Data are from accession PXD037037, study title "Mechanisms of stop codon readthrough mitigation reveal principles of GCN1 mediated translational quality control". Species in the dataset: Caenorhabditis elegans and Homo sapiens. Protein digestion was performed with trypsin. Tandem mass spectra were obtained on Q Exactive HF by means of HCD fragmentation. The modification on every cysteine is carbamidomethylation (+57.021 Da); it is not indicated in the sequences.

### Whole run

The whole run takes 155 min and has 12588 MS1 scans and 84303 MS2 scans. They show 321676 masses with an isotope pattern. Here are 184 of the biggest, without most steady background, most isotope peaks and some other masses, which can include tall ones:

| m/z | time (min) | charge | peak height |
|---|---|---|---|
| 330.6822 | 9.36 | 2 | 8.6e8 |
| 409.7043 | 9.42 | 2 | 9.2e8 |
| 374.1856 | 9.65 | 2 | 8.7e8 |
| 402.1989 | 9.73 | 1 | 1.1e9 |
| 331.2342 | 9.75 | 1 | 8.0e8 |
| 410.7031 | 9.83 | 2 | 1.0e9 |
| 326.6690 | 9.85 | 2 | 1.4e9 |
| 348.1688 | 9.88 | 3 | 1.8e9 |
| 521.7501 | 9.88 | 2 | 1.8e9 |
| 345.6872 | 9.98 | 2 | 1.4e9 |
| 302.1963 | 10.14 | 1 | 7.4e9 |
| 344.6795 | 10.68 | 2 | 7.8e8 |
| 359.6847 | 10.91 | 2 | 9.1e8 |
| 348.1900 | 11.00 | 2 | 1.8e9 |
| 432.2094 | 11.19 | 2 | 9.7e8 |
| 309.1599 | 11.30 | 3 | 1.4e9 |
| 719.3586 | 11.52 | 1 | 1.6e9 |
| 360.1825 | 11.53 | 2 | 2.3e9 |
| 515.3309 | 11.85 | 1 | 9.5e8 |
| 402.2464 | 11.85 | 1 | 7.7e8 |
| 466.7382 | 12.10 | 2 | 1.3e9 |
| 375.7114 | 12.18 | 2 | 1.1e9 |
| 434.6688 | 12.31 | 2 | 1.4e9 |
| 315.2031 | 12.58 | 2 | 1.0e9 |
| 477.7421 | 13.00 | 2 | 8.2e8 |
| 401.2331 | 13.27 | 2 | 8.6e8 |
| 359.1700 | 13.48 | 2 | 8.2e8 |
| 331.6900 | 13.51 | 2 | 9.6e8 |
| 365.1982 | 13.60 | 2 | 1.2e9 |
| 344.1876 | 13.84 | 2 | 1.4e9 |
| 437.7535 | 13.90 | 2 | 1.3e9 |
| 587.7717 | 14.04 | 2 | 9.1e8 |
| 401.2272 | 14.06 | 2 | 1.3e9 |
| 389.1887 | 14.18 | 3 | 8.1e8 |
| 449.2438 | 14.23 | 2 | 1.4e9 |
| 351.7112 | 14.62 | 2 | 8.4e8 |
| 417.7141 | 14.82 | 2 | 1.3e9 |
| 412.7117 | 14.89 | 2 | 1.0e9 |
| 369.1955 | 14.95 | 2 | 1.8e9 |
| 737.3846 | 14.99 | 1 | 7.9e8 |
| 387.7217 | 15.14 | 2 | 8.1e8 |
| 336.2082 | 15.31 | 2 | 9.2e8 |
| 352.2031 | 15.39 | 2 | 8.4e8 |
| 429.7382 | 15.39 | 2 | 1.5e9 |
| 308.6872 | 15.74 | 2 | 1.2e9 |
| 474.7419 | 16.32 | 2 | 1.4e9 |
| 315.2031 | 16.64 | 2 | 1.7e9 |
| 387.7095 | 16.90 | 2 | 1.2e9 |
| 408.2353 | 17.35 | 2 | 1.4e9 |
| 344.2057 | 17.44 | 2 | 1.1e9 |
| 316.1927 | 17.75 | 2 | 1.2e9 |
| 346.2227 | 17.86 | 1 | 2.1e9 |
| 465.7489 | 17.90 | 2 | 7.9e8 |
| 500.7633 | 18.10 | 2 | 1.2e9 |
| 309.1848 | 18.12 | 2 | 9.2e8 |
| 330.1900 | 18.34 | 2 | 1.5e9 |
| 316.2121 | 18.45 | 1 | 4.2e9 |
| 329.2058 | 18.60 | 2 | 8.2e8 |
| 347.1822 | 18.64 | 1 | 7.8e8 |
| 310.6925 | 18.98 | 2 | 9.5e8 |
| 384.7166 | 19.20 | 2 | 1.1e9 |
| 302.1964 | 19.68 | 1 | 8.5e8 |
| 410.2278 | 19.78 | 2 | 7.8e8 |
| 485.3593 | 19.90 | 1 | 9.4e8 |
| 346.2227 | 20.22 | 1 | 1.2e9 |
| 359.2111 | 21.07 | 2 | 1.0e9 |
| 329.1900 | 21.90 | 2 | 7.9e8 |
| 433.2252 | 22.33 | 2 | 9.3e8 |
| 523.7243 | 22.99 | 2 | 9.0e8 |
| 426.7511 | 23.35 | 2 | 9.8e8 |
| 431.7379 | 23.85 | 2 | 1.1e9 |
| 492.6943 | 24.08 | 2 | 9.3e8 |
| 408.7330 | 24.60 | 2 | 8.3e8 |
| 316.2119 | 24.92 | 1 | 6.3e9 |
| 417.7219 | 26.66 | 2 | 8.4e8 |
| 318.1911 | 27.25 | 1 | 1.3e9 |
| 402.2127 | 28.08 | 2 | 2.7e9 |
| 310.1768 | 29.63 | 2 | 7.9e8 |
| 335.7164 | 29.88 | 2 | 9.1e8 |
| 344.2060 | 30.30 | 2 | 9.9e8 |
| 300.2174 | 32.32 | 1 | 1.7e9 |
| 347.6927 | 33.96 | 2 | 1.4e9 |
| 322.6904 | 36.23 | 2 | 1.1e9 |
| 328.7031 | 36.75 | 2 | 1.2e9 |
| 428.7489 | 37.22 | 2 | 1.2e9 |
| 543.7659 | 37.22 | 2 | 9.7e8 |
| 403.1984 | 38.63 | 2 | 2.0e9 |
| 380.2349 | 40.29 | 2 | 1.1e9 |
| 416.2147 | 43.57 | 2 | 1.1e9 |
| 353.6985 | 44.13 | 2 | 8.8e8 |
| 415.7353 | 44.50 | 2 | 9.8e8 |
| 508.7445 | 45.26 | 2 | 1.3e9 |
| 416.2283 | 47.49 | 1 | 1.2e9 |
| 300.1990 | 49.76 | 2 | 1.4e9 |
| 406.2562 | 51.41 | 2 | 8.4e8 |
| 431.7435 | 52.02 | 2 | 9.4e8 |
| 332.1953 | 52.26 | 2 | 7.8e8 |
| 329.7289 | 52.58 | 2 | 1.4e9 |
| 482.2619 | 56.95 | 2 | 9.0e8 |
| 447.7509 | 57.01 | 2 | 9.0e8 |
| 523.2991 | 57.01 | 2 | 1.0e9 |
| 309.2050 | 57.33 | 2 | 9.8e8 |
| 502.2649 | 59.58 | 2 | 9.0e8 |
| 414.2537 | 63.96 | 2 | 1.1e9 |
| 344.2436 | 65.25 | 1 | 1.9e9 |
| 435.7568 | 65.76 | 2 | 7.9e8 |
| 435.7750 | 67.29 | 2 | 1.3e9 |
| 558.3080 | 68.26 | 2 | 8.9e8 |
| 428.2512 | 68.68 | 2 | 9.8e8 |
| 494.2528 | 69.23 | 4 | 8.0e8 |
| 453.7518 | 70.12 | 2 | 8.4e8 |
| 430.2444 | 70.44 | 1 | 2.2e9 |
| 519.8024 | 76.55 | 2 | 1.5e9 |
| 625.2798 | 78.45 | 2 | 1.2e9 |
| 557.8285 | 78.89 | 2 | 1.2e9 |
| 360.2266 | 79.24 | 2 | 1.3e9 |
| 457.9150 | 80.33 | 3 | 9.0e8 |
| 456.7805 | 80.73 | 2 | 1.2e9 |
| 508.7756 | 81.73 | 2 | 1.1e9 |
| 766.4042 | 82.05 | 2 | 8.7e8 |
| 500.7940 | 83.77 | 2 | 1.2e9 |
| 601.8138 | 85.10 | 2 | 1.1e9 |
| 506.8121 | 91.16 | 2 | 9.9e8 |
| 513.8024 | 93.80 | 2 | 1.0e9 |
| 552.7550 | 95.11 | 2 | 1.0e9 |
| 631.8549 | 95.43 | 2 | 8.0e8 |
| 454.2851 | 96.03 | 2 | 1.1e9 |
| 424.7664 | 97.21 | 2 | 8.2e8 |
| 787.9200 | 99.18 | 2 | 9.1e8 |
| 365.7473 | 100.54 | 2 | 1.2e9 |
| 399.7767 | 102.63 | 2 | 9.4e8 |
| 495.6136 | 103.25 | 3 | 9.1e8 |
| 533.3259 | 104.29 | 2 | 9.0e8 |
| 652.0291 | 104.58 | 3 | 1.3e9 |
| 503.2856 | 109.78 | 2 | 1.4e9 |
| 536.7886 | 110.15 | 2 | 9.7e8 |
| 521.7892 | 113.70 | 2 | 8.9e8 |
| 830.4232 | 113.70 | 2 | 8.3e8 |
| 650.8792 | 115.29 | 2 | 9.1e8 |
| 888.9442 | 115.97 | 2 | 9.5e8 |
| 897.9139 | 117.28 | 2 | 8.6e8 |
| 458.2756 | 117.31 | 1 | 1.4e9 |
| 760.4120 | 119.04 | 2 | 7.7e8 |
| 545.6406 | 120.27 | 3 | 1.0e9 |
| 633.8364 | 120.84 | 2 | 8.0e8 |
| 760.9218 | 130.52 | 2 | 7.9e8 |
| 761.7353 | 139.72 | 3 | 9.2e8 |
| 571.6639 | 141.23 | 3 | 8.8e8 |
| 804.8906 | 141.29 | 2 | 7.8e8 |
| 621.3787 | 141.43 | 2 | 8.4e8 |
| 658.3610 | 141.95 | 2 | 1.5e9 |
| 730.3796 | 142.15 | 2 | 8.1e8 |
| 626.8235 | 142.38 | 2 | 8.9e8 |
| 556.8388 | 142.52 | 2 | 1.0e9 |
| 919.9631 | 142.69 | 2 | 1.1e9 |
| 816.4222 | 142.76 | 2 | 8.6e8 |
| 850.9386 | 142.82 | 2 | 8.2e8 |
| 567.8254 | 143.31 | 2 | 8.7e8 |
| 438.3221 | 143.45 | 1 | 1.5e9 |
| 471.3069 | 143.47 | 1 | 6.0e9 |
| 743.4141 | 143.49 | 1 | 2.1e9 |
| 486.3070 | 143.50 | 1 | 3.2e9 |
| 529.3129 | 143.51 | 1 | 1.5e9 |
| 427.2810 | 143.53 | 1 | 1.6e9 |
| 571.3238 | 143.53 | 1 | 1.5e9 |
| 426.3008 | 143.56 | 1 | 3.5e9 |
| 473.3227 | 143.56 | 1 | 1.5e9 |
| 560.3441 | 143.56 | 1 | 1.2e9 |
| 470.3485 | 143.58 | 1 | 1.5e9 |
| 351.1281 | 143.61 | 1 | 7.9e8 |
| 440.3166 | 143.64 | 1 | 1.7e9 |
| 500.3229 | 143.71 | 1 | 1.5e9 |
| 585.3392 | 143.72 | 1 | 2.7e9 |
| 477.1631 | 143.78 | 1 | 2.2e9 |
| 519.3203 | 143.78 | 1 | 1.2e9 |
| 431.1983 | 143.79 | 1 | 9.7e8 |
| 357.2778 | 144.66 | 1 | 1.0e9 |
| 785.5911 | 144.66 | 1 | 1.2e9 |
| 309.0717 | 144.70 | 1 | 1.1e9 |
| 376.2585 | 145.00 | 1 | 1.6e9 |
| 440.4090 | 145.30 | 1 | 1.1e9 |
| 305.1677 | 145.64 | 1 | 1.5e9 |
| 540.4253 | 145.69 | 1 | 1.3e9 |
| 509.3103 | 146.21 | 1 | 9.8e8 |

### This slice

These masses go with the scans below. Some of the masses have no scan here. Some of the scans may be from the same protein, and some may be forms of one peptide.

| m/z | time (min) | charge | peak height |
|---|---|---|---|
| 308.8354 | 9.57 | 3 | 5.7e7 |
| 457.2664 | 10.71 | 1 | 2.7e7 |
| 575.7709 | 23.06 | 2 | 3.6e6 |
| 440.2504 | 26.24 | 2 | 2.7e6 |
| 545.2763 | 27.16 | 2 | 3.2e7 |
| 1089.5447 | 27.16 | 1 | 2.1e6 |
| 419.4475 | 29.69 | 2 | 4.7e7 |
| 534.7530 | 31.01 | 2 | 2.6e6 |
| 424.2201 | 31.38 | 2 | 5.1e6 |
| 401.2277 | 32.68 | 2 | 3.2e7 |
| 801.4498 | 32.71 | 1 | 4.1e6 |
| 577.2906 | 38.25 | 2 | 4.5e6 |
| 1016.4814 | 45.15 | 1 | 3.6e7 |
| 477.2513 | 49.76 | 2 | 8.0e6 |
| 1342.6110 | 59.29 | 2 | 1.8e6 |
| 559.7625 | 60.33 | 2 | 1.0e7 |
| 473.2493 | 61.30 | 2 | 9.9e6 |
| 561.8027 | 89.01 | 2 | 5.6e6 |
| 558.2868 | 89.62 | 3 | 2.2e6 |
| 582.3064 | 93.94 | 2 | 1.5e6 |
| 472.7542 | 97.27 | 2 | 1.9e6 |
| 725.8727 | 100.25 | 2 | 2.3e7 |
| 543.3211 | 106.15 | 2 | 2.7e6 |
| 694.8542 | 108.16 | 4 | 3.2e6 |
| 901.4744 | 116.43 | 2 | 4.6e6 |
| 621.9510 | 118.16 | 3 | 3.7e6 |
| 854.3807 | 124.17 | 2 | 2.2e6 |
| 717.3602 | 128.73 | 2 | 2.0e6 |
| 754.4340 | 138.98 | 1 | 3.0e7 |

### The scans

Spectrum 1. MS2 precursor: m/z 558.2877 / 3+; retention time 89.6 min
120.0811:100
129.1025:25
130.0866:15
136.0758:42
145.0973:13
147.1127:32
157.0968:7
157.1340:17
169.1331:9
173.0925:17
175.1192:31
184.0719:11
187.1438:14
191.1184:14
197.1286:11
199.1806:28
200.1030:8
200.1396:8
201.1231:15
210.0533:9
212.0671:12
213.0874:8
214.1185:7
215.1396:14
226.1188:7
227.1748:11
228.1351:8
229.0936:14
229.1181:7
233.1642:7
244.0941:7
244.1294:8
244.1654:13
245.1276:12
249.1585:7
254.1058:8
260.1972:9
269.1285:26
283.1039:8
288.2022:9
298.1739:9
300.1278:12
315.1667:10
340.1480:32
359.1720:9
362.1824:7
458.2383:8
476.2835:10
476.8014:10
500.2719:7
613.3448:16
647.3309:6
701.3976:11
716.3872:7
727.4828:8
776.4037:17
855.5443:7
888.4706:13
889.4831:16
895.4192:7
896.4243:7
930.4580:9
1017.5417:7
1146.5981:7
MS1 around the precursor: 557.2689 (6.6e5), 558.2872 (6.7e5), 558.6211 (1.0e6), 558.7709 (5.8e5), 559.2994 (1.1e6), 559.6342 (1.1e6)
First choice: NNAQVEQLYHTISR (almost certain, 99%)
Source protein: Eukaryotic translation initiation factor 3 subunit A (egl-45, P34339)
Peak labels: 175.1192: y1+ | 476.2835: y4+ | 613.3448: y5+ | 776.4037: y6+ | 889.4831: y7+ | 1017.5417: y8+ | 1146.5981: y9+ | 229.0936: b2+ | 300.1278: b3+ | 245.1276: y2-NH3+ | 298.1739: y5-H2O++ | 500.2719: y8-H2O++ | 212.0671: b2-NH3+ | 283.1039: b3-NH3+ | 136.0758: Y immonium

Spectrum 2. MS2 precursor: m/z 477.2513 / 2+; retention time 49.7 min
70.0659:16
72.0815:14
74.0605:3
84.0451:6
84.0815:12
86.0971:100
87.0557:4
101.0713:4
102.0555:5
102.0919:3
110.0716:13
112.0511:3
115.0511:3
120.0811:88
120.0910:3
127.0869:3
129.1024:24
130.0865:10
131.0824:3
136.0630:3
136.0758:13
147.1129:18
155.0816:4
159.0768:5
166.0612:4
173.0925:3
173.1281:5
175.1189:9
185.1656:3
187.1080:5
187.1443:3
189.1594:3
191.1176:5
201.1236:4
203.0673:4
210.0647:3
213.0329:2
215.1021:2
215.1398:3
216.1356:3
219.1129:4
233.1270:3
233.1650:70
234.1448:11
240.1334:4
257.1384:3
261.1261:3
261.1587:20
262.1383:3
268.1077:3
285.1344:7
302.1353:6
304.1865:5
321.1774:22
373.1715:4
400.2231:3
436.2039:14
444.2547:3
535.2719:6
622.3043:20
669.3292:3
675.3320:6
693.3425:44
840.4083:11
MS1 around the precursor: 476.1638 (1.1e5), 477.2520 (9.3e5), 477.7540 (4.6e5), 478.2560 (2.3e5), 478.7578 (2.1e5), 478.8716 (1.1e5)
First choice: LFASVDSSK (almost certain, 99%)
Source protein: Protein CLASP-2 (cls-2, P32744)
Peak labels: 147.1129: y1+ | 234.1448: y2+ | 321.1774: y3+ | 436.2039: y4+ | 535.2719: y5+ | 622.3043: y6+ | 693.3425: y7+ | 840.4083: y8+ | 261.1587: b2+ | 129.1024: y1-H2O+ | 130.0865: y1-NH3+ | 216.1356: y2-H2O+ | 675.3320: y7-H2O+ | 233.1650: a2+ | 131.0824: int AS-CO | 159.0768: int AS | 187.1080: int SV | 191.1176: int FA-CO | 203.0673: int DS | 215.1021: int VD | 219.1129: int FA | 302.1353: int SVD | 373.1715: int ASVD | 72.0815: V immonium | 84.0815: K-NH3 immonium | 86.0971: L/I immonium | 120.0811: F immonium

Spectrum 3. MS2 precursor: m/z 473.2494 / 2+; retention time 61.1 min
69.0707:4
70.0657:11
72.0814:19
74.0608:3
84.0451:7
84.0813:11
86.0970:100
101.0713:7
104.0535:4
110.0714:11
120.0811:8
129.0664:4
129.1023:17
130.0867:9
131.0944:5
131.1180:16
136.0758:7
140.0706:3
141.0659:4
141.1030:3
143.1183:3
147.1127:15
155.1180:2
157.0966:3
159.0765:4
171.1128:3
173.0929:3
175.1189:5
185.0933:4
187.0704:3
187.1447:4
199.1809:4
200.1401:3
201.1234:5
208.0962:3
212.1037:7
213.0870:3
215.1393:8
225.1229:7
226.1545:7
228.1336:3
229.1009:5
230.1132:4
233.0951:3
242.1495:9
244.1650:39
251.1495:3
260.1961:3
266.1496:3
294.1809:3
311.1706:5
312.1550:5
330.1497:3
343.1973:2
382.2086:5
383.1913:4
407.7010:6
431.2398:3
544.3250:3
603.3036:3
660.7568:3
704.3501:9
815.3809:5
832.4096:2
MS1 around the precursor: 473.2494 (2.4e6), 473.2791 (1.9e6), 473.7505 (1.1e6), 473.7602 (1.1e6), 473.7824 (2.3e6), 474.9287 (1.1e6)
First choice: IQTMPMPK (almost certain, 98%)
Source protein: Protein dif-1 (dif-1, Q27257)
Peak labels: 147.1127: y1+ | 244.1650: y2+ | 603.3036: y5+ | 704.3501: y6+ | 832.4096: y7+ | 242.1495: b2+ | 343.1973: b3+ | 129.1023: y1-H2O+ | 130.0867: y1-NH3+ | 226.1545: y2-H2O+ | 815.3809: y7-NH3+ | 407.7010: y7-H2O++ | 225.1229: b2-NH3+ | 212.1037: int QT-H2O | 229.1009: int MP | 230.1132: int QT | 233.0951: int TM | 330.1497: int TMP | 70.0657: P immonium | 74.0608: T immonium | 84.0451: Q-NH3 immonium | 84.0813: K-NH3 immonium | 86.0970: L/I immonium | 101.0713: Q immonium | 104.0535: M immonium

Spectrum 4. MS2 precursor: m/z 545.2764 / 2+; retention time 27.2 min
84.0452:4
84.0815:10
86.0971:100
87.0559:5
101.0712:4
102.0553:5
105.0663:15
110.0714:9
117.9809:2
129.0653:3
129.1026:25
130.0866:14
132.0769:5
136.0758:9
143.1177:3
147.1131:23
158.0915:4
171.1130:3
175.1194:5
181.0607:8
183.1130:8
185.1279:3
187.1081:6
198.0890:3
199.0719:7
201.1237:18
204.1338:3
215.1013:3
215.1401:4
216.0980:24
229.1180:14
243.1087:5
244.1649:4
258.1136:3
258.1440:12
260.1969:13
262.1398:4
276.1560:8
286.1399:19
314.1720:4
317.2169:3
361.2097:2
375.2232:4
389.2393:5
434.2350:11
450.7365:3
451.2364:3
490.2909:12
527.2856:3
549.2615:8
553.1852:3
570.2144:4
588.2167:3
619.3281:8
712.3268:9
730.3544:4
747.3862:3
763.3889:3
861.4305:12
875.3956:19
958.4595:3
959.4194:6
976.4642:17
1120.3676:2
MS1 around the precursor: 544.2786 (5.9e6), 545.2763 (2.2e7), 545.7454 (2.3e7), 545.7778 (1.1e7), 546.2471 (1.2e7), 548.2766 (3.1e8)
First choice: IDNQETLEK (almost certain, 99%)
Source protein: Eukaryotic translation initiation factor 3 subunit A (egl-45, P34339)
Peak labels: 147.1131: y1+ | 276.1560: y2+ | 389.2393: y3+ | 490.2909: y4+ | 619.3281: y5+ | 747.3862: y6+ | 861.4305: y7+ | 976.4642: y8+ | 229.1180: b2+ | 129.1026: y1-H2O+ | 130.0866: y1-NH3+ | 258.1440: y2-H2O+ | 730.3544: y6-NH3+ | 958.4595: y8-H2O+ | 959.4194: y8-NH3+ | 201.1237: a2+ | 215.1401: int TL | 243.1087: int NQ | 84.0452: E-H2O immonium | 84.0815: K-NH3 immonium | 86.0971: L/I immonium | 87.0559: N immonium | 101.0712: Q immonium | 102.0553: E immonium

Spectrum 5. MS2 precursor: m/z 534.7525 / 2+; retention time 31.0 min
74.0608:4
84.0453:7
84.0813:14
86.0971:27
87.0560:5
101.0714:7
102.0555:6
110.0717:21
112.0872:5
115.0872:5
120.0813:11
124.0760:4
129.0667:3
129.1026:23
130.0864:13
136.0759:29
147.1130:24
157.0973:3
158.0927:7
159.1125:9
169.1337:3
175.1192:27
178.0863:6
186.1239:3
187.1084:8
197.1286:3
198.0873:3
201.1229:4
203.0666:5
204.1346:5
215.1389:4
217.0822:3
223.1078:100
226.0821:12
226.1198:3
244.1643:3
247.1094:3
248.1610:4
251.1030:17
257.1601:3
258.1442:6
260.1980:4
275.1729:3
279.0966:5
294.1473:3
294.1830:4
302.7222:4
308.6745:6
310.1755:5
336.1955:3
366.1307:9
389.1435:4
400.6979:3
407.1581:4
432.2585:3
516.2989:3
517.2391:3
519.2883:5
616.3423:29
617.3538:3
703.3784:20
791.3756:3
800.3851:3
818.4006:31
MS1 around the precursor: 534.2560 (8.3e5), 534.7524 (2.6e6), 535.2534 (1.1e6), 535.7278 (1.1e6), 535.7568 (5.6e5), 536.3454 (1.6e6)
First choice: SYDSPSSAVR (almost certain, 99%)
Source protein: Protein CLASP-2 (cls-2, P32744)
Peak labels: 175.1192: y1+ | 432.2585: y4+ | 519.2883: y5+ | 616.3423: y6+ | 308.6745: y6++ | 703.3784: y7+ | 818.4006: y8+ | 251.1030: b2+ | 366.1307: b3+ | 158.0927: y1-NH3+ | 257.1601: y2-NH3+ | 800.3851: y8-H2O+ | 400.6979: y8-H2O++ | 223.1078: a2+ | 203.0666: int DS | 258.1442: int SAV | 279.0966: int YD | 112.0872: R-NH3 immonium | 136.0759: Y immonium

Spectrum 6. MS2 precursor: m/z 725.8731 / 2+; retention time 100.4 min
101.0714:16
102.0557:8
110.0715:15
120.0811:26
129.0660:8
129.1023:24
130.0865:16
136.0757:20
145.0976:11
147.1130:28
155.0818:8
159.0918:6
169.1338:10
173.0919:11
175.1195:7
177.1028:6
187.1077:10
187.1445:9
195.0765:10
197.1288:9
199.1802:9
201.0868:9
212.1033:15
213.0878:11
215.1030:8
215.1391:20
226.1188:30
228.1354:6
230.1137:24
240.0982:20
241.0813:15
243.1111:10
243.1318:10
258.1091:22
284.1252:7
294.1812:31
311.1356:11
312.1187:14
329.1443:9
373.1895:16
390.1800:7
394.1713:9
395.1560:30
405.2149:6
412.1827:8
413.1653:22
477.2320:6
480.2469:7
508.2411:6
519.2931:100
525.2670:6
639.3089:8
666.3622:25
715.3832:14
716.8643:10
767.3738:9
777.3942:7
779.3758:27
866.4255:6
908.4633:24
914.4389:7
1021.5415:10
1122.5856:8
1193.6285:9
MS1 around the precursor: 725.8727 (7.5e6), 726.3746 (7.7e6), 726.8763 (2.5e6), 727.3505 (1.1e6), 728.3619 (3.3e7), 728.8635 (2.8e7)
First choice: QEATINQFPQFK (almost certain, 99%)
Source protein: Epoxide hydrolase (CELE_W01A11.1, Q23068)
Peak labels: 147.1130: y1+ | 294.1812: y2+ | 519.2931: y4+ | 666.3622: y5+ | 908.4633: y7+ | 1021.5415: y8+ | 1122.5856: y9+ | 1193.6285: y10+ | 258.1091: b2+ | 329.1443: b3+ | 129.1023: y1-H2O+ | 130.0865: y1-NH3+ | 405.2149: y3-NH3+ | 777.3942: y6-NH3+ | 240.0982: b2-H2O+ | 241.0813: b2-NH3+ | 311.1356: b3-H2O+ | 312.1187: b3-NH3+ | 412.1827: b4-H2O+ | 413.1653: b4-NH3+ | 525.2670: b5-H2O+ | 639.3089: b6-H2O+ | 767.3738: b7-H2O+ | 914.4389: b8-H2O+ | 101.0714: a1+ | 230.1137: a2+ | 716.8643: precursor-H2O++ | 145.0976: int AT-CO | 155.0818: int AT-H2O | 173.0919: int AT | 187.1445: int TI-CO | 197.1288: int TI-H2O | 201.0868: int EA | 215.1391: int TI | 226.1188: int PQ | 228.1354: int IN | 243.1111: int NQ | 373.1895: int QFP | 390.1800: int NQF | 102.0557: E immonium | 120.0811: F immonium

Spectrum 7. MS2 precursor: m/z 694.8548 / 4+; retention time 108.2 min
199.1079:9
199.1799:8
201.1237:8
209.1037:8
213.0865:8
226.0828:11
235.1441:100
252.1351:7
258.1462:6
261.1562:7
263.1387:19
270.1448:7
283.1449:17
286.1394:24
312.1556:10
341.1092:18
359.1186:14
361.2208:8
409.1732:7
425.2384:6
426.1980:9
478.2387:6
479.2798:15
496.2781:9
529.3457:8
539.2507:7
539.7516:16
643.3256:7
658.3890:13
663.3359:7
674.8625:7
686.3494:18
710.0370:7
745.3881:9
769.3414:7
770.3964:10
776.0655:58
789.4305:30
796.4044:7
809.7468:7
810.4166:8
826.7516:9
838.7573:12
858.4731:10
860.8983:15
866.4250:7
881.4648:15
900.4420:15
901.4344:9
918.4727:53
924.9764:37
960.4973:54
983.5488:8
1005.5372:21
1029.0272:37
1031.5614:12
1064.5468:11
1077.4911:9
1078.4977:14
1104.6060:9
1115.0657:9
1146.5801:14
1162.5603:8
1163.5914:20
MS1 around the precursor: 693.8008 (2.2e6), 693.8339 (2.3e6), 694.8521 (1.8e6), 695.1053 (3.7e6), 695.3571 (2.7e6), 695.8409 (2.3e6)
First choice: YVSTPTAHASGLNELYDRTPIEVSR (almost certain, 99%)
Source protein: Epoxide hydrolase (CELE_W01A11.1, Q23068)
Peak labels: 361.2208: y3+ | 479.2798: y8++ | 674.8625: y11++ | 796.4044: y13++ | 881.4648: y15++ | 924.9764: y16++ | 960.4973: y17++ | 1029.0272: y18++ | 686.3494: y18+++ | 1064.5468: y19++ | 710.0370: y19+++ | 1115.0657: y20++ | 1163.5914: y21++ | 776.0655: y21+++ | 809.7468: y22+++ | 838.7573: y23+++ | 263.1387: b2+ | 901.4344: b17-H2O++ | 235.1441: a2+ | 199.1079: int TP | 209.1037: int AH | 252.1351: int PTA-H2O | 258.1462: int SGL | 270.1448: int PTA | 286.1394: int STP | 478.2387: int PTAHA

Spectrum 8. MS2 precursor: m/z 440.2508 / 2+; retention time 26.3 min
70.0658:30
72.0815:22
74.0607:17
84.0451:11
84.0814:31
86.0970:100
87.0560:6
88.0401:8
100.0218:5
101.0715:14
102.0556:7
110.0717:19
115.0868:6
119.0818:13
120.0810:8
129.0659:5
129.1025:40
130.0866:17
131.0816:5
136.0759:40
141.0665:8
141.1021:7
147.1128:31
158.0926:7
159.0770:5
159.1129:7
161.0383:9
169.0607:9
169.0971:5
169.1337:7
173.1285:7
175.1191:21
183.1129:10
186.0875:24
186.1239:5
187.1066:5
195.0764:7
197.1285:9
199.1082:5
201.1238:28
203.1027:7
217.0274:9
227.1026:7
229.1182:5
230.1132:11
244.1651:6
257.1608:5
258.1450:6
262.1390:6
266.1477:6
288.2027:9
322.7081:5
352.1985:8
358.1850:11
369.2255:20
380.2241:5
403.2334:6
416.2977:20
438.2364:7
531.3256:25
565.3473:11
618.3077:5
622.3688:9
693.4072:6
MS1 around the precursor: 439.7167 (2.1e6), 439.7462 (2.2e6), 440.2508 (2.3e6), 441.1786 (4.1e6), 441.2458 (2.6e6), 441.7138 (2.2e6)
First choice: ANAGPVPPR via the M+1 peak (highly likely, 90%)
Source protein: Cuticle collagen 1 (sqt-3, P08124)
Peak labels: 175.1191: y1+ | 369.2255: y3+ | 565.3473: y5+ | 622.3688: y6+ | 693.4072: y7+ | 186.0875: b2+ | 352.1985: y3-NH3+ | 169.0607: b2-NH3+ | 158.0926: a2+ | 70.0658: P immonium | 72.0815: V immonium | 87.0560: N immonium

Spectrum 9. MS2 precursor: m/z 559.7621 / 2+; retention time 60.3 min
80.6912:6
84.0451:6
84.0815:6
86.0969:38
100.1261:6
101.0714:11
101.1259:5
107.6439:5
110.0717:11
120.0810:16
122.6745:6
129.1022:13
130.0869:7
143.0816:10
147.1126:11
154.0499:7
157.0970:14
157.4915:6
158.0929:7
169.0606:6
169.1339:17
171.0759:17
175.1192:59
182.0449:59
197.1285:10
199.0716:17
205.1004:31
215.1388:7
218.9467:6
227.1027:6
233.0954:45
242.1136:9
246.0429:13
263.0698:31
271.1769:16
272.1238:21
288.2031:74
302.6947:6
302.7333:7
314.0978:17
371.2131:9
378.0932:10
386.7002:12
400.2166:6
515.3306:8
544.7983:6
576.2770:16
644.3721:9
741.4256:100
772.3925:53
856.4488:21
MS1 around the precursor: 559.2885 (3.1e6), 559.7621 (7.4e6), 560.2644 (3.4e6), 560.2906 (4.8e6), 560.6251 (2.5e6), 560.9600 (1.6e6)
First choice: DM[Oxidation]DPEQVLR (almost certain, 99%)
Source protein: Eukaryotic translation initiation factor 3 subunit A (egl-45, P34339)
Peak labels: 175.1192: y1+ | 288.2031: y2+ | 515.3306: y4+ | 644.3721: y5+ | 741.4256: y6+ | 371.2131: y6++ | 856.4488: y7+ | 263.0698: b2+ | 378.0932: b3+ | 158.0929: y1-NH3+ | 271.1769: y2-NH3+ | 199.0716: b2-CH4SO+ | 314.0978: b3-CH4SO+ | 227.1027: int PE | 84.0451: E-H2O immonium | 86.0969: L/I immonium | 101.0714: Q immonium

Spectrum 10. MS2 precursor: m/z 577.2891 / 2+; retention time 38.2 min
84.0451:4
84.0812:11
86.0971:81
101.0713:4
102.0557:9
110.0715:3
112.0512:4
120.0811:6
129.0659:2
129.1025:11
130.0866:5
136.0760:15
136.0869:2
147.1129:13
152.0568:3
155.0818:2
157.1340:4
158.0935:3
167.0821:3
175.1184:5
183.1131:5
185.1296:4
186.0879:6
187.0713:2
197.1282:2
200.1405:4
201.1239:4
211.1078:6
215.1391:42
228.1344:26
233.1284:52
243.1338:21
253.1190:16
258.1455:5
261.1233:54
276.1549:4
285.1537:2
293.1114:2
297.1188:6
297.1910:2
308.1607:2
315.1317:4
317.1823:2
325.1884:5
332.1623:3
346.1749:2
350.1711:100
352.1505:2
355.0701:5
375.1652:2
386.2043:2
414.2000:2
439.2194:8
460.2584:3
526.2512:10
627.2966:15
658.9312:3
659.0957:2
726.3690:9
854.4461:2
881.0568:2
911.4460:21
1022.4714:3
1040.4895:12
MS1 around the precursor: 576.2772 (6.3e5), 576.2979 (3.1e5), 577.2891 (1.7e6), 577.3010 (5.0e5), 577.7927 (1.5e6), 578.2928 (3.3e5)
First choice: IEGQVTSYEK (almost certain, 99%)
Source protein: Eukaryotic translation initiation factor 3 subunit A (egl-45, P34339)
Peak labels: 147.1129: y1+ | 276.1549: y2+ | 439.2194: y3+ | 526.2512: y4+ | 627.2966: y5+ | 726.3690: y6+ | 911.4460: y8+ | 1040.4895: y9+ | 243.1338: b2+ | 129.1025: y1-H2O+ | 130.0866: y1-NH3+ | 258.1455: y2-H2O+ | 1022.4714: y9-H2O+ | 215.1391: a2+ | 285.1537: int GQV | 297.1188: int EGQ-H2O | 315.1317: int EGQ | 352.1505: int TSY | 386.2043: int GQVT | 414.2000: int EGQV | 84.0451: E-H2O immonium | 84.0812: K-NH3 immonium | 86.0971: L/I immonium | 101.0713: Q immonium | 102.0557: E immonium | 136.0760: Y immonium

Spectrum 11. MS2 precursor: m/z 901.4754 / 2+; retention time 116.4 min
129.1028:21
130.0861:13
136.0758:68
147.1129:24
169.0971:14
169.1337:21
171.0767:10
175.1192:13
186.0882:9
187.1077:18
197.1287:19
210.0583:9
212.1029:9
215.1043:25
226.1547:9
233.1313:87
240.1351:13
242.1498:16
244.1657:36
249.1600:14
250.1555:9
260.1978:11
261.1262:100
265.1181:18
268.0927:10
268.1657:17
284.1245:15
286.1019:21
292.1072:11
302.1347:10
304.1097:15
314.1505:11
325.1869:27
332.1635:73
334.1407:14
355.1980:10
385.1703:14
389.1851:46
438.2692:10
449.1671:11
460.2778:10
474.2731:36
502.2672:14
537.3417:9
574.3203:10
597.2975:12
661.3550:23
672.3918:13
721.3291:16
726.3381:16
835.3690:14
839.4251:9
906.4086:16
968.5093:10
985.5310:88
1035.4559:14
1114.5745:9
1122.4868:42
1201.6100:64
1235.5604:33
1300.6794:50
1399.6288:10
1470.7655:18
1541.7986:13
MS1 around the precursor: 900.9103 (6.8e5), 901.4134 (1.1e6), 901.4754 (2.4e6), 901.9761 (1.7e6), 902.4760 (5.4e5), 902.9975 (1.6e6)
First choice: M[Oxidation]LAGIVSEPNLSNAEIK (almost certain, 99%)
Source protein: Protein CLASP-2 (cls-2, P32744)
Peak labels: 147.1129: y1+ | 260.1978: y2+ | 460.2778: y4+ | 574.3203: y5+ | 661.3550: y6+ | 985.5310: y9+ | 1114.5745: y10+ | 1201.6100: y11+ | 1300.6794: y12+ | 1470.7655: y14+ | 1541.7986: y15+ | 261.1262: b2+ | 332.1635: b3+ | 389.1851: b4+ | 502.2672: b5+ | 129.1028: y1-H2O+ | 130.0861: y1-NH3+ | 968.5093: y9-NH3+ | 197.1287: b2-CH4SO+ | 268.1657: b3-CH4SO+ | 314.1505: b3-H2O+ | 325.1869: b4-CH4SO+ | 438.2692: b5-CH4SO+ | 537.3417: b6-CH4SO+ | 233.1313: a2+ | 474.2731: a5+ | 169.0971: int VS-H2O | 186.0882: int NA | 187.1077: int VS | 212.1029: int PN | 242.1498: int LAG | 597.2975: int PNLSNA

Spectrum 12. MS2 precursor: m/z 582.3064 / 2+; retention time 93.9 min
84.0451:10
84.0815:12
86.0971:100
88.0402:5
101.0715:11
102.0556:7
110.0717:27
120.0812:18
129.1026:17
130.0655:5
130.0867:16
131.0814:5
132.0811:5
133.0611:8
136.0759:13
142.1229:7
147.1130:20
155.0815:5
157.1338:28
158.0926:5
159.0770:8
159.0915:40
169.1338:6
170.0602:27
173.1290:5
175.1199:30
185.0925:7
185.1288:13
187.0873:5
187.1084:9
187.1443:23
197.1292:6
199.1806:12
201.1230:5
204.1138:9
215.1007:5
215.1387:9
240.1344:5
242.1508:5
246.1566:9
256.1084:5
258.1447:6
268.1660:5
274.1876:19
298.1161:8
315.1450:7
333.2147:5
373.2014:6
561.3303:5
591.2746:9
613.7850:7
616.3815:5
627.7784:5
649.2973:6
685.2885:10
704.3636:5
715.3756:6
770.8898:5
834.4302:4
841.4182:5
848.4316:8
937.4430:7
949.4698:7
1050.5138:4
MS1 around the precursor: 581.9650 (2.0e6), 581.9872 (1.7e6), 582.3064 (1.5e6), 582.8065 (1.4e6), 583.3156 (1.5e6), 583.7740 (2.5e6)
First choice: LTDCLDLSVK (almost certain, 99%)
Source protein: Protein CLASP-2 (cls-2, P32744)
Peak labels: 147.1130: y1+ | 333.2147: y3+ | 561.3303: y5+ | 834.4302: y7+ | 949.4698: y8+ | 1050.5138: y9+ | 215.1387: b2+ | 129.1026: y1-H2O+ | 130.0867: y1-NH3+ | 197.1292: b2-H2O+ | 187.1443: a2+ | 84.0815: K-NH3 immonium | 86.0971: L/I immonium | 88.0402: D immonium

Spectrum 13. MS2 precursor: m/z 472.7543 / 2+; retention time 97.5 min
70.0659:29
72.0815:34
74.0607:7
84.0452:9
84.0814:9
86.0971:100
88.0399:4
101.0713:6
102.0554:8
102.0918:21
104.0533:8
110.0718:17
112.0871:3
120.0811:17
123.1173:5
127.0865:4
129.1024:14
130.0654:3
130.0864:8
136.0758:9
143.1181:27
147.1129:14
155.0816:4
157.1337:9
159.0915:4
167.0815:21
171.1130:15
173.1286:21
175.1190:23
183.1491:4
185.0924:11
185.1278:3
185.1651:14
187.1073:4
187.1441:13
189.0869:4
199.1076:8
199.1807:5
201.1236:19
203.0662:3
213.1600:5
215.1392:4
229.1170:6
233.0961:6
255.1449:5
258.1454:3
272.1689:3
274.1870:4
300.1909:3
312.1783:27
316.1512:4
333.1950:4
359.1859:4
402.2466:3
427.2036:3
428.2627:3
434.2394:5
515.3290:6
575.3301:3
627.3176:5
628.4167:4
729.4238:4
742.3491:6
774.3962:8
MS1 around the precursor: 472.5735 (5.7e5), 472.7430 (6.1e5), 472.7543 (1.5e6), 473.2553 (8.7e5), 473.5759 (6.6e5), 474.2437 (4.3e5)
First choice: AVGPWTWK (highly likely, 95%)
Source protein: Dual oxidase 1 (bli-3, O61213)
Peak labels: 147.1129: y1+ | 333.1950: y2+ | 434.2394: y3+ | 359.1859: y5++ | 774.3962: y6+ | 171.1130: b2+ | 129.1024: y1-H2O+ | 130.0864: y1-NH3+ | 143.1181: a2+ | 70.0659: P immonium | 72.0815: V immonium | 74.0607: T immonium | 84.0814: K-NH3 immonium | 159.0915: W immonium

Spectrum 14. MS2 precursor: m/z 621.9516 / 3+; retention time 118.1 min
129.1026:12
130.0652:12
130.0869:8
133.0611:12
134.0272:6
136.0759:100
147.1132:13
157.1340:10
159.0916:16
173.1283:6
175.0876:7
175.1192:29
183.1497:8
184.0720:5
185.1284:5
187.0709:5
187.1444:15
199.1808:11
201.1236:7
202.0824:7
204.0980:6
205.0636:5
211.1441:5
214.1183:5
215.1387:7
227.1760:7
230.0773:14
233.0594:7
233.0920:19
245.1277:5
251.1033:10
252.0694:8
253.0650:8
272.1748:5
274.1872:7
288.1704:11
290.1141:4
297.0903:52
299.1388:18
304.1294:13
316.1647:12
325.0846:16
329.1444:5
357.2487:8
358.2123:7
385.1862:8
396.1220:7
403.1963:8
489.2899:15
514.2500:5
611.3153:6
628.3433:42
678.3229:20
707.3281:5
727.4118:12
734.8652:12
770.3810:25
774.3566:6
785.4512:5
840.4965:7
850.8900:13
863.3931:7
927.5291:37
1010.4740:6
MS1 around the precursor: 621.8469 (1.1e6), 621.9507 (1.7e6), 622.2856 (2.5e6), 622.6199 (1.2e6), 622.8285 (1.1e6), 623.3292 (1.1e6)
First choice: YCALDGGVFFEDGTRR via the M+1 peak (about even, 45%); alternatively YCAIDGGVFFEDGTRR via the M+1 peak (about even, 45%); alternatively something unlisted (less likely, 10%)
Source protein: Cuticle collagen 1 (sqt-3, P08124) (or a close relative)
Peak labels, assuming the first: 175.1192: y1+ | 489.2899: y4+ | 514.2500: y8++ | 678.3229: y12++ | 734.8652: y13++ | 770.3810: y14++ | 863.3931: y7-NH3+ | 1010.4740: y8-NH3+ | 214.1183: int GGV | 230.0773: int DGG | 329.1444: int DGGV | 136.0759: Y immonium

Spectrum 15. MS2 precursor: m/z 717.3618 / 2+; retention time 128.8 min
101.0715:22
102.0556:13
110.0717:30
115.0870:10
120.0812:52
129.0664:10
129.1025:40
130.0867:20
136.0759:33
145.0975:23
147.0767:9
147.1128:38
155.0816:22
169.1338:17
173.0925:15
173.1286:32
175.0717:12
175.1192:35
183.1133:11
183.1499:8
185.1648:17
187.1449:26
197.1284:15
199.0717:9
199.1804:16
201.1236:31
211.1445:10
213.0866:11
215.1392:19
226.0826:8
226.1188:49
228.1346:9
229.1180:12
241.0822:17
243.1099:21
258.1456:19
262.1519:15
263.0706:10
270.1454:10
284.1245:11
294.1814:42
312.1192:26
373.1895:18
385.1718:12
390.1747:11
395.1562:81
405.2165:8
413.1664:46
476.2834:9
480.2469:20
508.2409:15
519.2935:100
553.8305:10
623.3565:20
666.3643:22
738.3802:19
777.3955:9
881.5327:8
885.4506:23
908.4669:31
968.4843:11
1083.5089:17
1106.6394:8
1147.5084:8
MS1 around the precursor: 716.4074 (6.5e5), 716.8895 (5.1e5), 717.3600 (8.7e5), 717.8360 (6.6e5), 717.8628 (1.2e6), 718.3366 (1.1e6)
Compared with scan 6, the neutral mass is about 17.02 Da lighter. Shared peaks include scan 6's y1+, y2+, y4+, y5+ and y7+. Shifted by that mass: that scan's b2+ to 241.0822, b3+ to 312.1192.
First choice: [Gln->pyro-Glu]-QEATINQFPQFK (almost certain, 99%)
Source protein: Epoxide hydrolase (CELE_W01A11.1, Q23068)
Peak labels: 147.1128: y1+ | 294.1814: y2+ | 519.2935: y4+ | 666.3643: y5+ | 908.4669: y7+ | 241.0822: b2+ | 312.1192: b3+ | 413.1664: b4+ | 129.1025: y1-H2O+ | 130.0867: y1-NH3+ | 405.2165: y3-NH3+ | 777.3955: y6-NH3+ | 395.1562: b4-H2O+ | 508.2409: b5-H2O+ | 213.0866: a2+ | 284.1245: a3+ | 385.1718: a4+ | 373.1895: int QFP | 390.1747: int NQF | 101.0715: Q immonium | 102.0556: E immonium | 120.0812: F immonium

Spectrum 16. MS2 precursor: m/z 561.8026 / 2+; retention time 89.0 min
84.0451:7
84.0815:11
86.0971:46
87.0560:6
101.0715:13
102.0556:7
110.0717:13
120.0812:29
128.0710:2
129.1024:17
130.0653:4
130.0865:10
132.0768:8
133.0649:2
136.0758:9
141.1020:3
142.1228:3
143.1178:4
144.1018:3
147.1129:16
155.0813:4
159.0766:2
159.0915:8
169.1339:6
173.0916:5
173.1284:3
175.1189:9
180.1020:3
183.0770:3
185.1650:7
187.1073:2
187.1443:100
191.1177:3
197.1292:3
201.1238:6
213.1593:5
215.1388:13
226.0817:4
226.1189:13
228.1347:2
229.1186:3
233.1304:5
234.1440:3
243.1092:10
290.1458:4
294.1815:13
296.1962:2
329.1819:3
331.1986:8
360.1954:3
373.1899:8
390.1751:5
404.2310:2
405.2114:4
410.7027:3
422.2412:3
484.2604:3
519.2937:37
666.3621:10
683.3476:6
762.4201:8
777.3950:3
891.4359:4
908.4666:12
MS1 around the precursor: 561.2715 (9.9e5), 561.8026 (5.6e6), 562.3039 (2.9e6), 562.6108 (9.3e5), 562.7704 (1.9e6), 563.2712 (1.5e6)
Relative to scan 6, the neutral mass is about 328.14 Da lighter. The peaks in common include scan 6's y1+, y2+, y4+, y5+ and y7+.
First choice: TINQFPQFK (almost certain, 99%)
Source protein: Epoxide hydrolase (CELE_W01A11.1, Q23068)
Peak labels: 147.1129: y1+ | 294.1815: y2+ | 422.2412: y3+ | 519.2937: y4+ | 666.3621: y5+ | 908.4666: y7+ | 215.1388: b2+ | 329.1819: b3+ | 129.1024: y1-H2O+ | 130.0865: y1-NH3+ | 404.2310: y3-H2O+ | 405.2114: y3-NH3+ | 777.3950: y6-NH3+ | 891.4359: y7-NH3+ | 197.1292: b2-H2O+ | 683.3476: b6-H2O+ | 187.1443: a2+ | 226.1189: int PQ | 228.1347: int IN | 243.1092: int NQ | 373.1899: int QFP | 390.1751: int NQF | 84.0451: Q-NH3 immonium | 84.0815: K-NH3 immonium | 86.0971: L/I immonium | 87.0560: N immonium | 101.0715: Q immonium | 120.0812: F immonium

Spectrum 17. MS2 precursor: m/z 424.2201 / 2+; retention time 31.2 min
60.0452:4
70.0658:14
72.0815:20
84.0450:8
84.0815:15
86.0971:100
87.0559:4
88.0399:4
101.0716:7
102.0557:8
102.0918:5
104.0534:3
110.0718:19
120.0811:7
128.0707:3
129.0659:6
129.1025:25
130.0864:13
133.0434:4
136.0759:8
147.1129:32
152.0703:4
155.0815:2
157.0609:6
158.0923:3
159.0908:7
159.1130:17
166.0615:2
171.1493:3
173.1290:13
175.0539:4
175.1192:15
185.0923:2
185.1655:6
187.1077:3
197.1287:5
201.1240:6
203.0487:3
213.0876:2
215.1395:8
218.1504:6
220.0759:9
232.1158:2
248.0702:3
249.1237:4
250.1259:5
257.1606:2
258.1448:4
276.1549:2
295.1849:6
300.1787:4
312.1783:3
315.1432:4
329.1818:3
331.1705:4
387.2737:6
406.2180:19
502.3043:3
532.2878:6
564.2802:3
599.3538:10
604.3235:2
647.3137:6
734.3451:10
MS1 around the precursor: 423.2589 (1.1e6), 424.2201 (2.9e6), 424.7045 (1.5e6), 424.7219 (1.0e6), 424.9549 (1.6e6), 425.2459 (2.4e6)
First choice: LSDWQAK (almost certain, 98%)
Source protein: Eukaryotic translation initiation factor 3 subunit A (egl-45, P34339)
Peak labels: 147.1129: y1+ | 218.1504: y2+ | 532.2878: y4+ | 647.3137: y5+ | 734.3451: y6+ | 201.1240: b2+ | 129.1025: y1-H2O+ | 130.0864: y1-NH3+ | 329.1818: y3-NH3+ | 173.1290: a2+ | 60.0452: S immonium | 84.0450: Q-NH3 immonium | 84.0815: K-NH3 immonium | 86.0971: L/I immonium | 88.0399: D immonium | 101.0716: Q immonium | 159.0908: W immonium

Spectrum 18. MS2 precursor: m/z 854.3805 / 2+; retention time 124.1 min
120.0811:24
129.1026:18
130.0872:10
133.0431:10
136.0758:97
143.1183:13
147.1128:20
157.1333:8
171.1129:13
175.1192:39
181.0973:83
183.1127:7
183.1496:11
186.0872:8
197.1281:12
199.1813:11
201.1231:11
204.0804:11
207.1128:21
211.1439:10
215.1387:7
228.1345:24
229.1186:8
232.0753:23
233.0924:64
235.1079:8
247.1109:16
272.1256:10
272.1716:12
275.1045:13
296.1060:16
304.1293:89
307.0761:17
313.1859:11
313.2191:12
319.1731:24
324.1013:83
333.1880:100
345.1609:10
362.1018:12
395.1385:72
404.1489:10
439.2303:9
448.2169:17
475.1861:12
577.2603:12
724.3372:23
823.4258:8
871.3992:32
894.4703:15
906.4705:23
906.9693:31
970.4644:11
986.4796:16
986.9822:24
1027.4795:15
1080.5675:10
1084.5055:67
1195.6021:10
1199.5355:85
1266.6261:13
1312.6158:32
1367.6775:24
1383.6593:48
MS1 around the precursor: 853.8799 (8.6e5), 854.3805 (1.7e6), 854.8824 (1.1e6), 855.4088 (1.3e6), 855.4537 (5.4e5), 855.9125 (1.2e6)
First choice: YCALDGGVFFEDGTR via the M+1 peak (about even, 50%); alternatively YCAIDGGVFFEDGTR via the M+1 peak (about even, 50%)
Source protein: Cuticle collagen 1 (sqt-3, P08124) (or a close relative)
Peak labels, assuming the first: 175.1192: y1+ | 333.1880: y3+ | 448.2169: y4+ | 577.2603: y5+ | 871.3992: y7+ | 970.4644: y8+ | 1027.4795: y9+ | 1084.5055: y10+ | 1199.5355: y11+ | 1312.6158: y12+ | 1383.6593: y13+ | 324.1013: b2+ | 395.1385: b3+ | 296.1060: a2+ | 201.1231: int LD-CO | 204.0804: int CA-CO | 229.1186: int LD | 232.0753: int CA | 345.1609: int CAL | 120.0811: F immonium | 133.0431: C(cam) immonium | 136.0758: Y immonium

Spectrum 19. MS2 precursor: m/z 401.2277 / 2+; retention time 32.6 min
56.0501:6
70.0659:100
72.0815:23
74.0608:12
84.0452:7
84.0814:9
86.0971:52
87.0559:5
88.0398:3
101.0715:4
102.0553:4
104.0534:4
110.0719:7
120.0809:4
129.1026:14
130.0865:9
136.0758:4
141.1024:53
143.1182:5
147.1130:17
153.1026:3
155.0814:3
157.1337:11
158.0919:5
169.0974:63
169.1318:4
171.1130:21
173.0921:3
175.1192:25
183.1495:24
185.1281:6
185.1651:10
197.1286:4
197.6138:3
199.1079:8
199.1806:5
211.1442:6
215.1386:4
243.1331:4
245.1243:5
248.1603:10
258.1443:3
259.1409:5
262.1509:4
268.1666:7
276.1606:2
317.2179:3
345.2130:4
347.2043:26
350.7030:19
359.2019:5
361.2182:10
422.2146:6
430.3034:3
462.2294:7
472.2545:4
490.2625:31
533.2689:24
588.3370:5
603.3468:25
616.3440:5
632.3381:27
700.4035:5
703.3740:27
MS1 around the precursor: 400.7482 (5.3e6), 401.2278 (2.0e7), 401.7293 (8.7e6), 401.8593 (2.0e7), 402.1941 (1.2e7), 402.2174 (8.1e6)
First choice: TPIEVSR (almost certain, 99%)
Source protein: Epoxide hydrolase (CELE_W01A11.1, Q23068)
Peak labels: 175.1192: y1+ | 262.1509: y2+ | 361.2182: y3+ | 490.2625: y4+ | 603.3468: y5+ | 700.4035: y6+ | 350.7030: y6++ | 199.1079: b2+ | 158.0919: y1-NH3+ | 245.1243: y2-NH3+ | 472.2545: y4-H2O+ | 74.0608: a1+ | 171.1130: a2+ | 183.1495: int PI-CO | 211.1442: int PI | 215.1386: int IE-CO | 243.1331: int IE | 70.0659: P immonium | 72.0815: V immonium | 84.0452: E-H2O immonium | 86.0971: L/I immonium | 102.0553: E immonium

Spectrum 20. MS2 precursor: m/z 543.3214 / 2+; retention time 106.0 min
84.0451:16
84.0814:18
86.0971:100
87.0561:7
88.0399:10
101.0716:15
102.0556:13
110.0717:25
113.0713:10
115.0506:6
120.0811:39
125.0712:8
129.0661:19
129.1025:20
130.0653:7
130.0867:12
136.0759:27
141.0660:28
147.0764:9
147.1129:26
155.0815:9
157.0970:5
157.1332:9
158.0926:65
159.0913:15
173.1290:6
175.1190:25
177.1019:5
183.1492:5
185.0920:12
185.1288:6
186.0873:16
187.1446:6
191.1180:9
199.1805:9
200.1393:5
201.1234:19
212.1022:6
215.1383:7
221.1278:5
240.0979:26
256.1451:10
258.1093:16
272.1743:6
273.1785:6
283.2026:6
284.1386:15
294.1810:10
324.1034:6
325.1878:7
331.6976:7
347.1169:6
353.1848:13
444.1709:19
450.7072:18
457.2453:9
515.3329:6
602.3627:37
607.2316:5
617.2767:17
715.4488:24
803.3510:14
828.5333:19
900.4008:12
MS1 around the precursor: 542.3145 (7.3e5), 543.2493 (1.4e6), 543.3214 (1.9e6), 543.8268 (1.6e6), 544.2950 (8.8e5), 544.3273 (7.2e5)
First choice: EQLLSQLVR (almost certain, 99%)
Source protein: Protein CLASP-2 (cls-2, P32744)
Peak labels: 175.1190: y1+ | 515.3329: y4+ | 602.3627: y5+ | 715.4488: y6+ | 828.5333: y7+ | 258.1093: b2+ | 158.0926: y1-NH3+ | 240.0979: b2-H2O+ | 353.1848: b3-H2O+ | 102.0556: a1+ | 84.0451: E-H2O immonium | 86.0971: L/I immonium | 101.0716: Q immonium

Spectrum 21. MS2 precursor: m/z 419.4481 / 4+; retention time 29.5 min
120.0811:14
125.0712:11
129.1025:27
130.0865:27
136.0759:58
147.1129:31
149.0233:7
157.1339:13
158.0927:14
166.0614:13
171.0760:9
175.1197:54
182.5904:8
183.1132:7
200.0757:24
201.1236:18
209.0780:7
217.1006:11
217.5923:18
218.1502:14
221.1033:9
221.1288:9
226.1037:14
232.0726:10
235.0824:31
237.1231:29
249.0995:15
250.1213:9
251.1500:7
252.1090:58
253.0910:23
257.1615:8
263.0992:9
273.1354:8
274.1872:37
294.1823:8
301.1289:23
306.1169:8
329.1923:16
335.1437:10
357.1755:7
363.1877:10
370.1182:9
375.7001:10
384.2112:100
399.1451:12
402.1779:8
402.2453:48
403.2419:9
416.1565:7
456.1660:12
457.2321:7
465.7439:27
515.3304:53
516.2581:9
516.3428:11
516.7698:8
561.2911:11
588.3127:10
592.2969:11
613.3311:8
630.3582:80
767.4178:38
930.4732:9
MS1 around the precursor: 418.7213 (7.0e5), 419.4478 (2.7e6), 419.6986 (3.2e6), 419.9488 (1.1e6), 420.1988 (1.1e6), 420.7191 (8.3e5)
First choice: no confident match

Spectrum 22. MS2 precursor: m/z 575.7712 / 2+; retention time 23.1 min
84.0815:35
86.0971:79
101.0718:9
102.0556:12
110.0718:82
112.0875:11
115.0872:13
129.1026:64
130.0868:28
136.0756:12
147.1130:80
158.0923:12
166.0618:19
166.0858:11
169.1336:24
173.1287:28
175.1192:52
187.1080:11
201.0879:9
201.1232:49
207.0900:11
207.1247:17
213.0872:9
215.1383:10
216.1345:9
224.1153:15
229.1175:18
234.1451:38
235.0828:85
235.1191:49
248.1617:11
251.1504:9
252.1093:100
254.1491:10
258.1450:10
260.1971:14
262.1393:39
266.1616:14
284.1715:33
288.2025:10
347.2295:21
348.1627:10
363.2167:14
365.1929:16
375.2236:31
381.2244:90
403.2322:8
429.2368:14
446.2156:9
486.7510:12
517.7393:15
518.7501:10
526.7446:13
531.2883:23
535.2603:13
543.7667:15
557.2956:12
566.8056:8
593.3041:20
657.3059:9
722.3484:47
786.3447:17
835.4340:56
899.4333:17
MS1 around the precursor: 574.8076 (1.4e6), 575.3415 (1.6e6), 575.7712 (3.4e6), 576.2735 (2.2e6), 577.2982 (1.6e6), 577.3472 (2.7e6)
First choice: NHLEAM[Oxidation]YTR (almost certain, 99%)
Source protein: Eukaryotic translation initiation factor 3 subunit A (egl-45, P34339)
Peak labels: 175.1192: y1+ | 657.3059: y5+ | 786.3447: y6+ | 899.4333: y7+ | 518.7501: y8++ | 252.1093: b2+ | 365.1929: b3+ | 158.0923: y1-NH3+ | 593.3041: y5-CH4SO+ | 722.3484: y6-CH4SO+ | 835.4340: y7-CH4SO+ | 486.7510: y8-CH4SO++ | 235.0828: b2-NH3+ | 348.1627: b3-NH3+ | 224.1153: a2+ | 543.7667: precursor-CH4SO++ | 86.0971: L/I immonium | 102.0556: E immonium | 110.0718: H immonium | 112.0875: R-NH3 immonium | 136.0756: Y immonium

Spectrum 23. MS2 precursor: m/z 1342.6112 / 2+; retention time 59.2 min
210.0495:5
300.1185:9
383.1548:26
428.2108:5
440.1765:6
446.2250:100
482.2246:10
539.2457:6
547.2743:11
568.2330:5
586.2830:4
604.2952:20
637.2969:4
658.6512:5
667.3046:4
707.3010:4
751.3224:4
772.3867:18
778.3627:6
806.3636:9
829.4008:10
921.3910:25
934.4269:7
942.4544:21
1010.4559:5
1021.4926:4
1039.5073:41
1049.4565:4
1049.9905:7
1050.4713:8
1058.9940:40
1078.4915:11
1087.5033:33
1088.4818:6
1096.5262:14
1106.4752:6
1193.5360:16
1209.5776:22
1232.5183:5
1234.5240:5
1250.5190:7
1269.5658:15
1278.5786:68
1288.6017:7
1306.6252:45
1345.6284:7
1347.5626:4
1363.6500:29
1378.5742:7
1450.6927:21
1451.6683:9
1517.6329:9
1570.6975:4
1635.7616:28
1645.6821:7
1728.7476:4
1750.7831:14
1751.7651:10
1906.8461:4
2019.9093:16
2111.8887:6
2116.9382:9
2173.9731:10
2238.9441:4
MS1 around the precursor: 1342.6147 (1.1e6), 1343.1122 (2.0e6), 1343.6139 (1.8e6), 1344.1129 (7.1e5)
First choice: GAP[Oxidation]GPDGPP[Oxidation]GVDGQSGPP[Oxidation]GPP[Oxidation]GPAGTP[Oxidation]GEK (more likely than not, 70%); alternatively something unlisted (less likely, 30%)
Source protein: Cuticle collagen 1 (sqt-3, P08124), if the peptide is right
Peak labels: 446.2250: y4+ | 547.2743: y5+ | 604.2952: y6+ | 772.3867: y8+ | 829.4008: y9+ | 942.4544: y10+ | 1039.5073: y11+ | 1096.5262: y12+ | 1209.5776: y13+ | 1306.6252: y14+ | 1363.6500: y15+ | 1450.6927: y16+ | 1635.7616: y18+ | 1750.7831: y19+ | 1906.8461: y21+ | 2019.9093: y22+ | 1010.4559: y22++ | 1058.9940: y23++ | 2173.9731: y24+ | 1087.5033: y24++ | 1193.5360: y26++ | 1278.5786: y28++ | 568.2330: b7+ | 934.4269: b11+ | 1049.4565: b12+ | 1106.4752: b13+ | 1234.5240: b14+ | 1378.5742: b16+ | 1645.6821: b19+ | 428.2108: y4-H2O+ | 586.2830: y6-H2O+ | 1021.4926: y11-H2O+ | 1288.6017: y14-H2O+ | 1345.6284: y15-H2O+ | 1049.9905: y23-H2O++ | 1050.4713: y23-NH3++ | 1078.4915: y24-H2O++ | 1269.5658: y28-H2O++ | 1088.4818: b13-H2O+ | 1570.6975: b18-H2O+ | 300.1185: int P[Oxidation]GE | 383.1548: int P[Oxidation]GPD | 440.1765: int P[Oxidation]GPDG | 482.2246: int PP[Oxidation]GVD | 539.2457: int PP[Oxidation]GVDG

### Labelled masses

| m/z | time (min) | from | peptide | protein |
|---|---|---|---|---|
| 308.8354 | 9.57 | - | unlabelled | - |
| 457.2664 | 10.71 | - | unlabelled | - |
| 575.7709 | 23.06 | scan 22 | NHLEAM[Oxidation]YTR | egl-45 |
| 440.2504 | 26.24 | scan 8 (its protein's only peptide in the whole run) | ANAGPVPPR via the M+1 peak | sqt-3 (rests on one peptide) |
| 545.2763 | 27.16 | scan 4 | IDNQETLEK | egl-45 |
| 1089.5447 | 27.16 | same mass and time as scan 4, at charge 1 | IDNQETLEK | egl-45 |
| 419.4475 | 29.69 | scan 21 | unlabelled | - |
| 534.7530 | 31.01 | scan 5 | SYDSPSSAVR | cls-2 |
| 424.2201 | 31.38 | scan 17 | LSDWQAK | egl-45 |
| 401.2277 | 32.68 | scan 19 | TPIEVSR | Epoxide hydrolase (Q23068) |
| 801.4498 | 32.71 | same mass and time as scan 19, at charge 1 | TPIEVSR | Epoxide hydrolase (Q23068) |
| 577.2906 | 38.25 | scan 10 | IEGQVTSYEK | egl-45 |
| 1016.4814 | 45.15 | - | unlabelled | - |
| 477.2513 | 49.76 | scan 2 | LFASVDSSK | cls-2 |
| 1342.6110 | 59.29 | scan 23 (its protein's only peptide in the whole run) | GAP[Oxidation]GPDGPP[Oxidation]GVDGQSGPP[Oxidation]GPP[Oxidation]GPAGTP[Oxidation]GEK (uncertain) | sqt-3, if the peptide is right (rests on one peptide) |
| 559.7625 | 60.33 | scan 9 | DM[Oxidation]DPEQVLR | egl-45 |
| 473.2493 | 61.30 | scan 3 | IQTMPMPK | dif-1 |
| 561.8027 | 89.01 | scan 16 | TINQFPQFK | Epoxide hydrolase (Q23068) |
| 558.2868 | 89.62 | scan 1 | NNAQVEQLYHTISR | egl-45 |
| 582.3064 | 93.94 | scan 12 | LTDCLDLSVK | cls-2 |
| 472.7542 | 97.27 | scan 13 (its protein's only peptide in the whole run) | AVGPWTWK | bli-3 (rests on one peptide) |
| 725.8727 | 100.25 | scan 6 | QEATINQFPQFK | Epoxide hydrolase (Q23068) |
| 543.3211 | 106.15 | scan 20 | EQLLSQLVR | cls-2 |
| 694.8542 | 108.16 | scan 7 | YVSTPTAHASGLNELYDRTPIEVSR | Epoxide hydrolase (Q23068) |
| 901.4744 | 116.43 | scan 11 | M[Oxidation]LAGIVSEPNLSNAEIK | cls-2 |
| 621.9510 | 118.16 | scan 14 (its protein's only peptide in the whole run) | YCALDGGVFFEDGTRR via the M+1 peak (I or L uncertain) | sqt-3 (or a close relative) (rests on one peptide) |
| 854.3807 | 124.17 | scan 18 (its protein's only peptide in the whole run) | YCALDGGVFFEDGTR via the M+1 peak (I or L uncertain) | sqt-3 (or a close relative) (rests on one peptide) |
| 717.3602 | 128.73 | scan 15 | [Gln->pyro-Glu]-QEATINQFPQFK | Epoxide hydrolase (Q23068) |
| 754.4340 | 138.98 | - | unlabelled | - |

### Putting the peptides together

- Scans 1, 4, 9, 10, 17 and 22: 6 peptides of Eukaryotic translation initiation factor 3 subunit A (egl-45, P34339). These scans cover residues 167-180, 532-540, 561-570, 674-682, 777-785 and 787-793 of its 1076 residues.
- Scans 2, 5, 11, 12 and 20: 5 peptides of Protein CLASP-2 (cls-2, P32744). These scans cover residues 81-99, 245-253, 485-501 and 961-970 of its 1020 residues.
- Scans 6, 7, 15, 16 and 19: 4 peptides of Epoxide hydrolase (CELE_W01A11.1, Q23068). These scans cover residues 109-120 and 391-415 of its 452 residues.
- Scans 8, 14 and 18: 3 peptides of Cuticle collagen 1 (sqt-3, P08124). These scans cover residues 69-77 and 286-301 of its 301 residues. 2 of the peptides could also come from a close relative. Scan 23 may belong here too.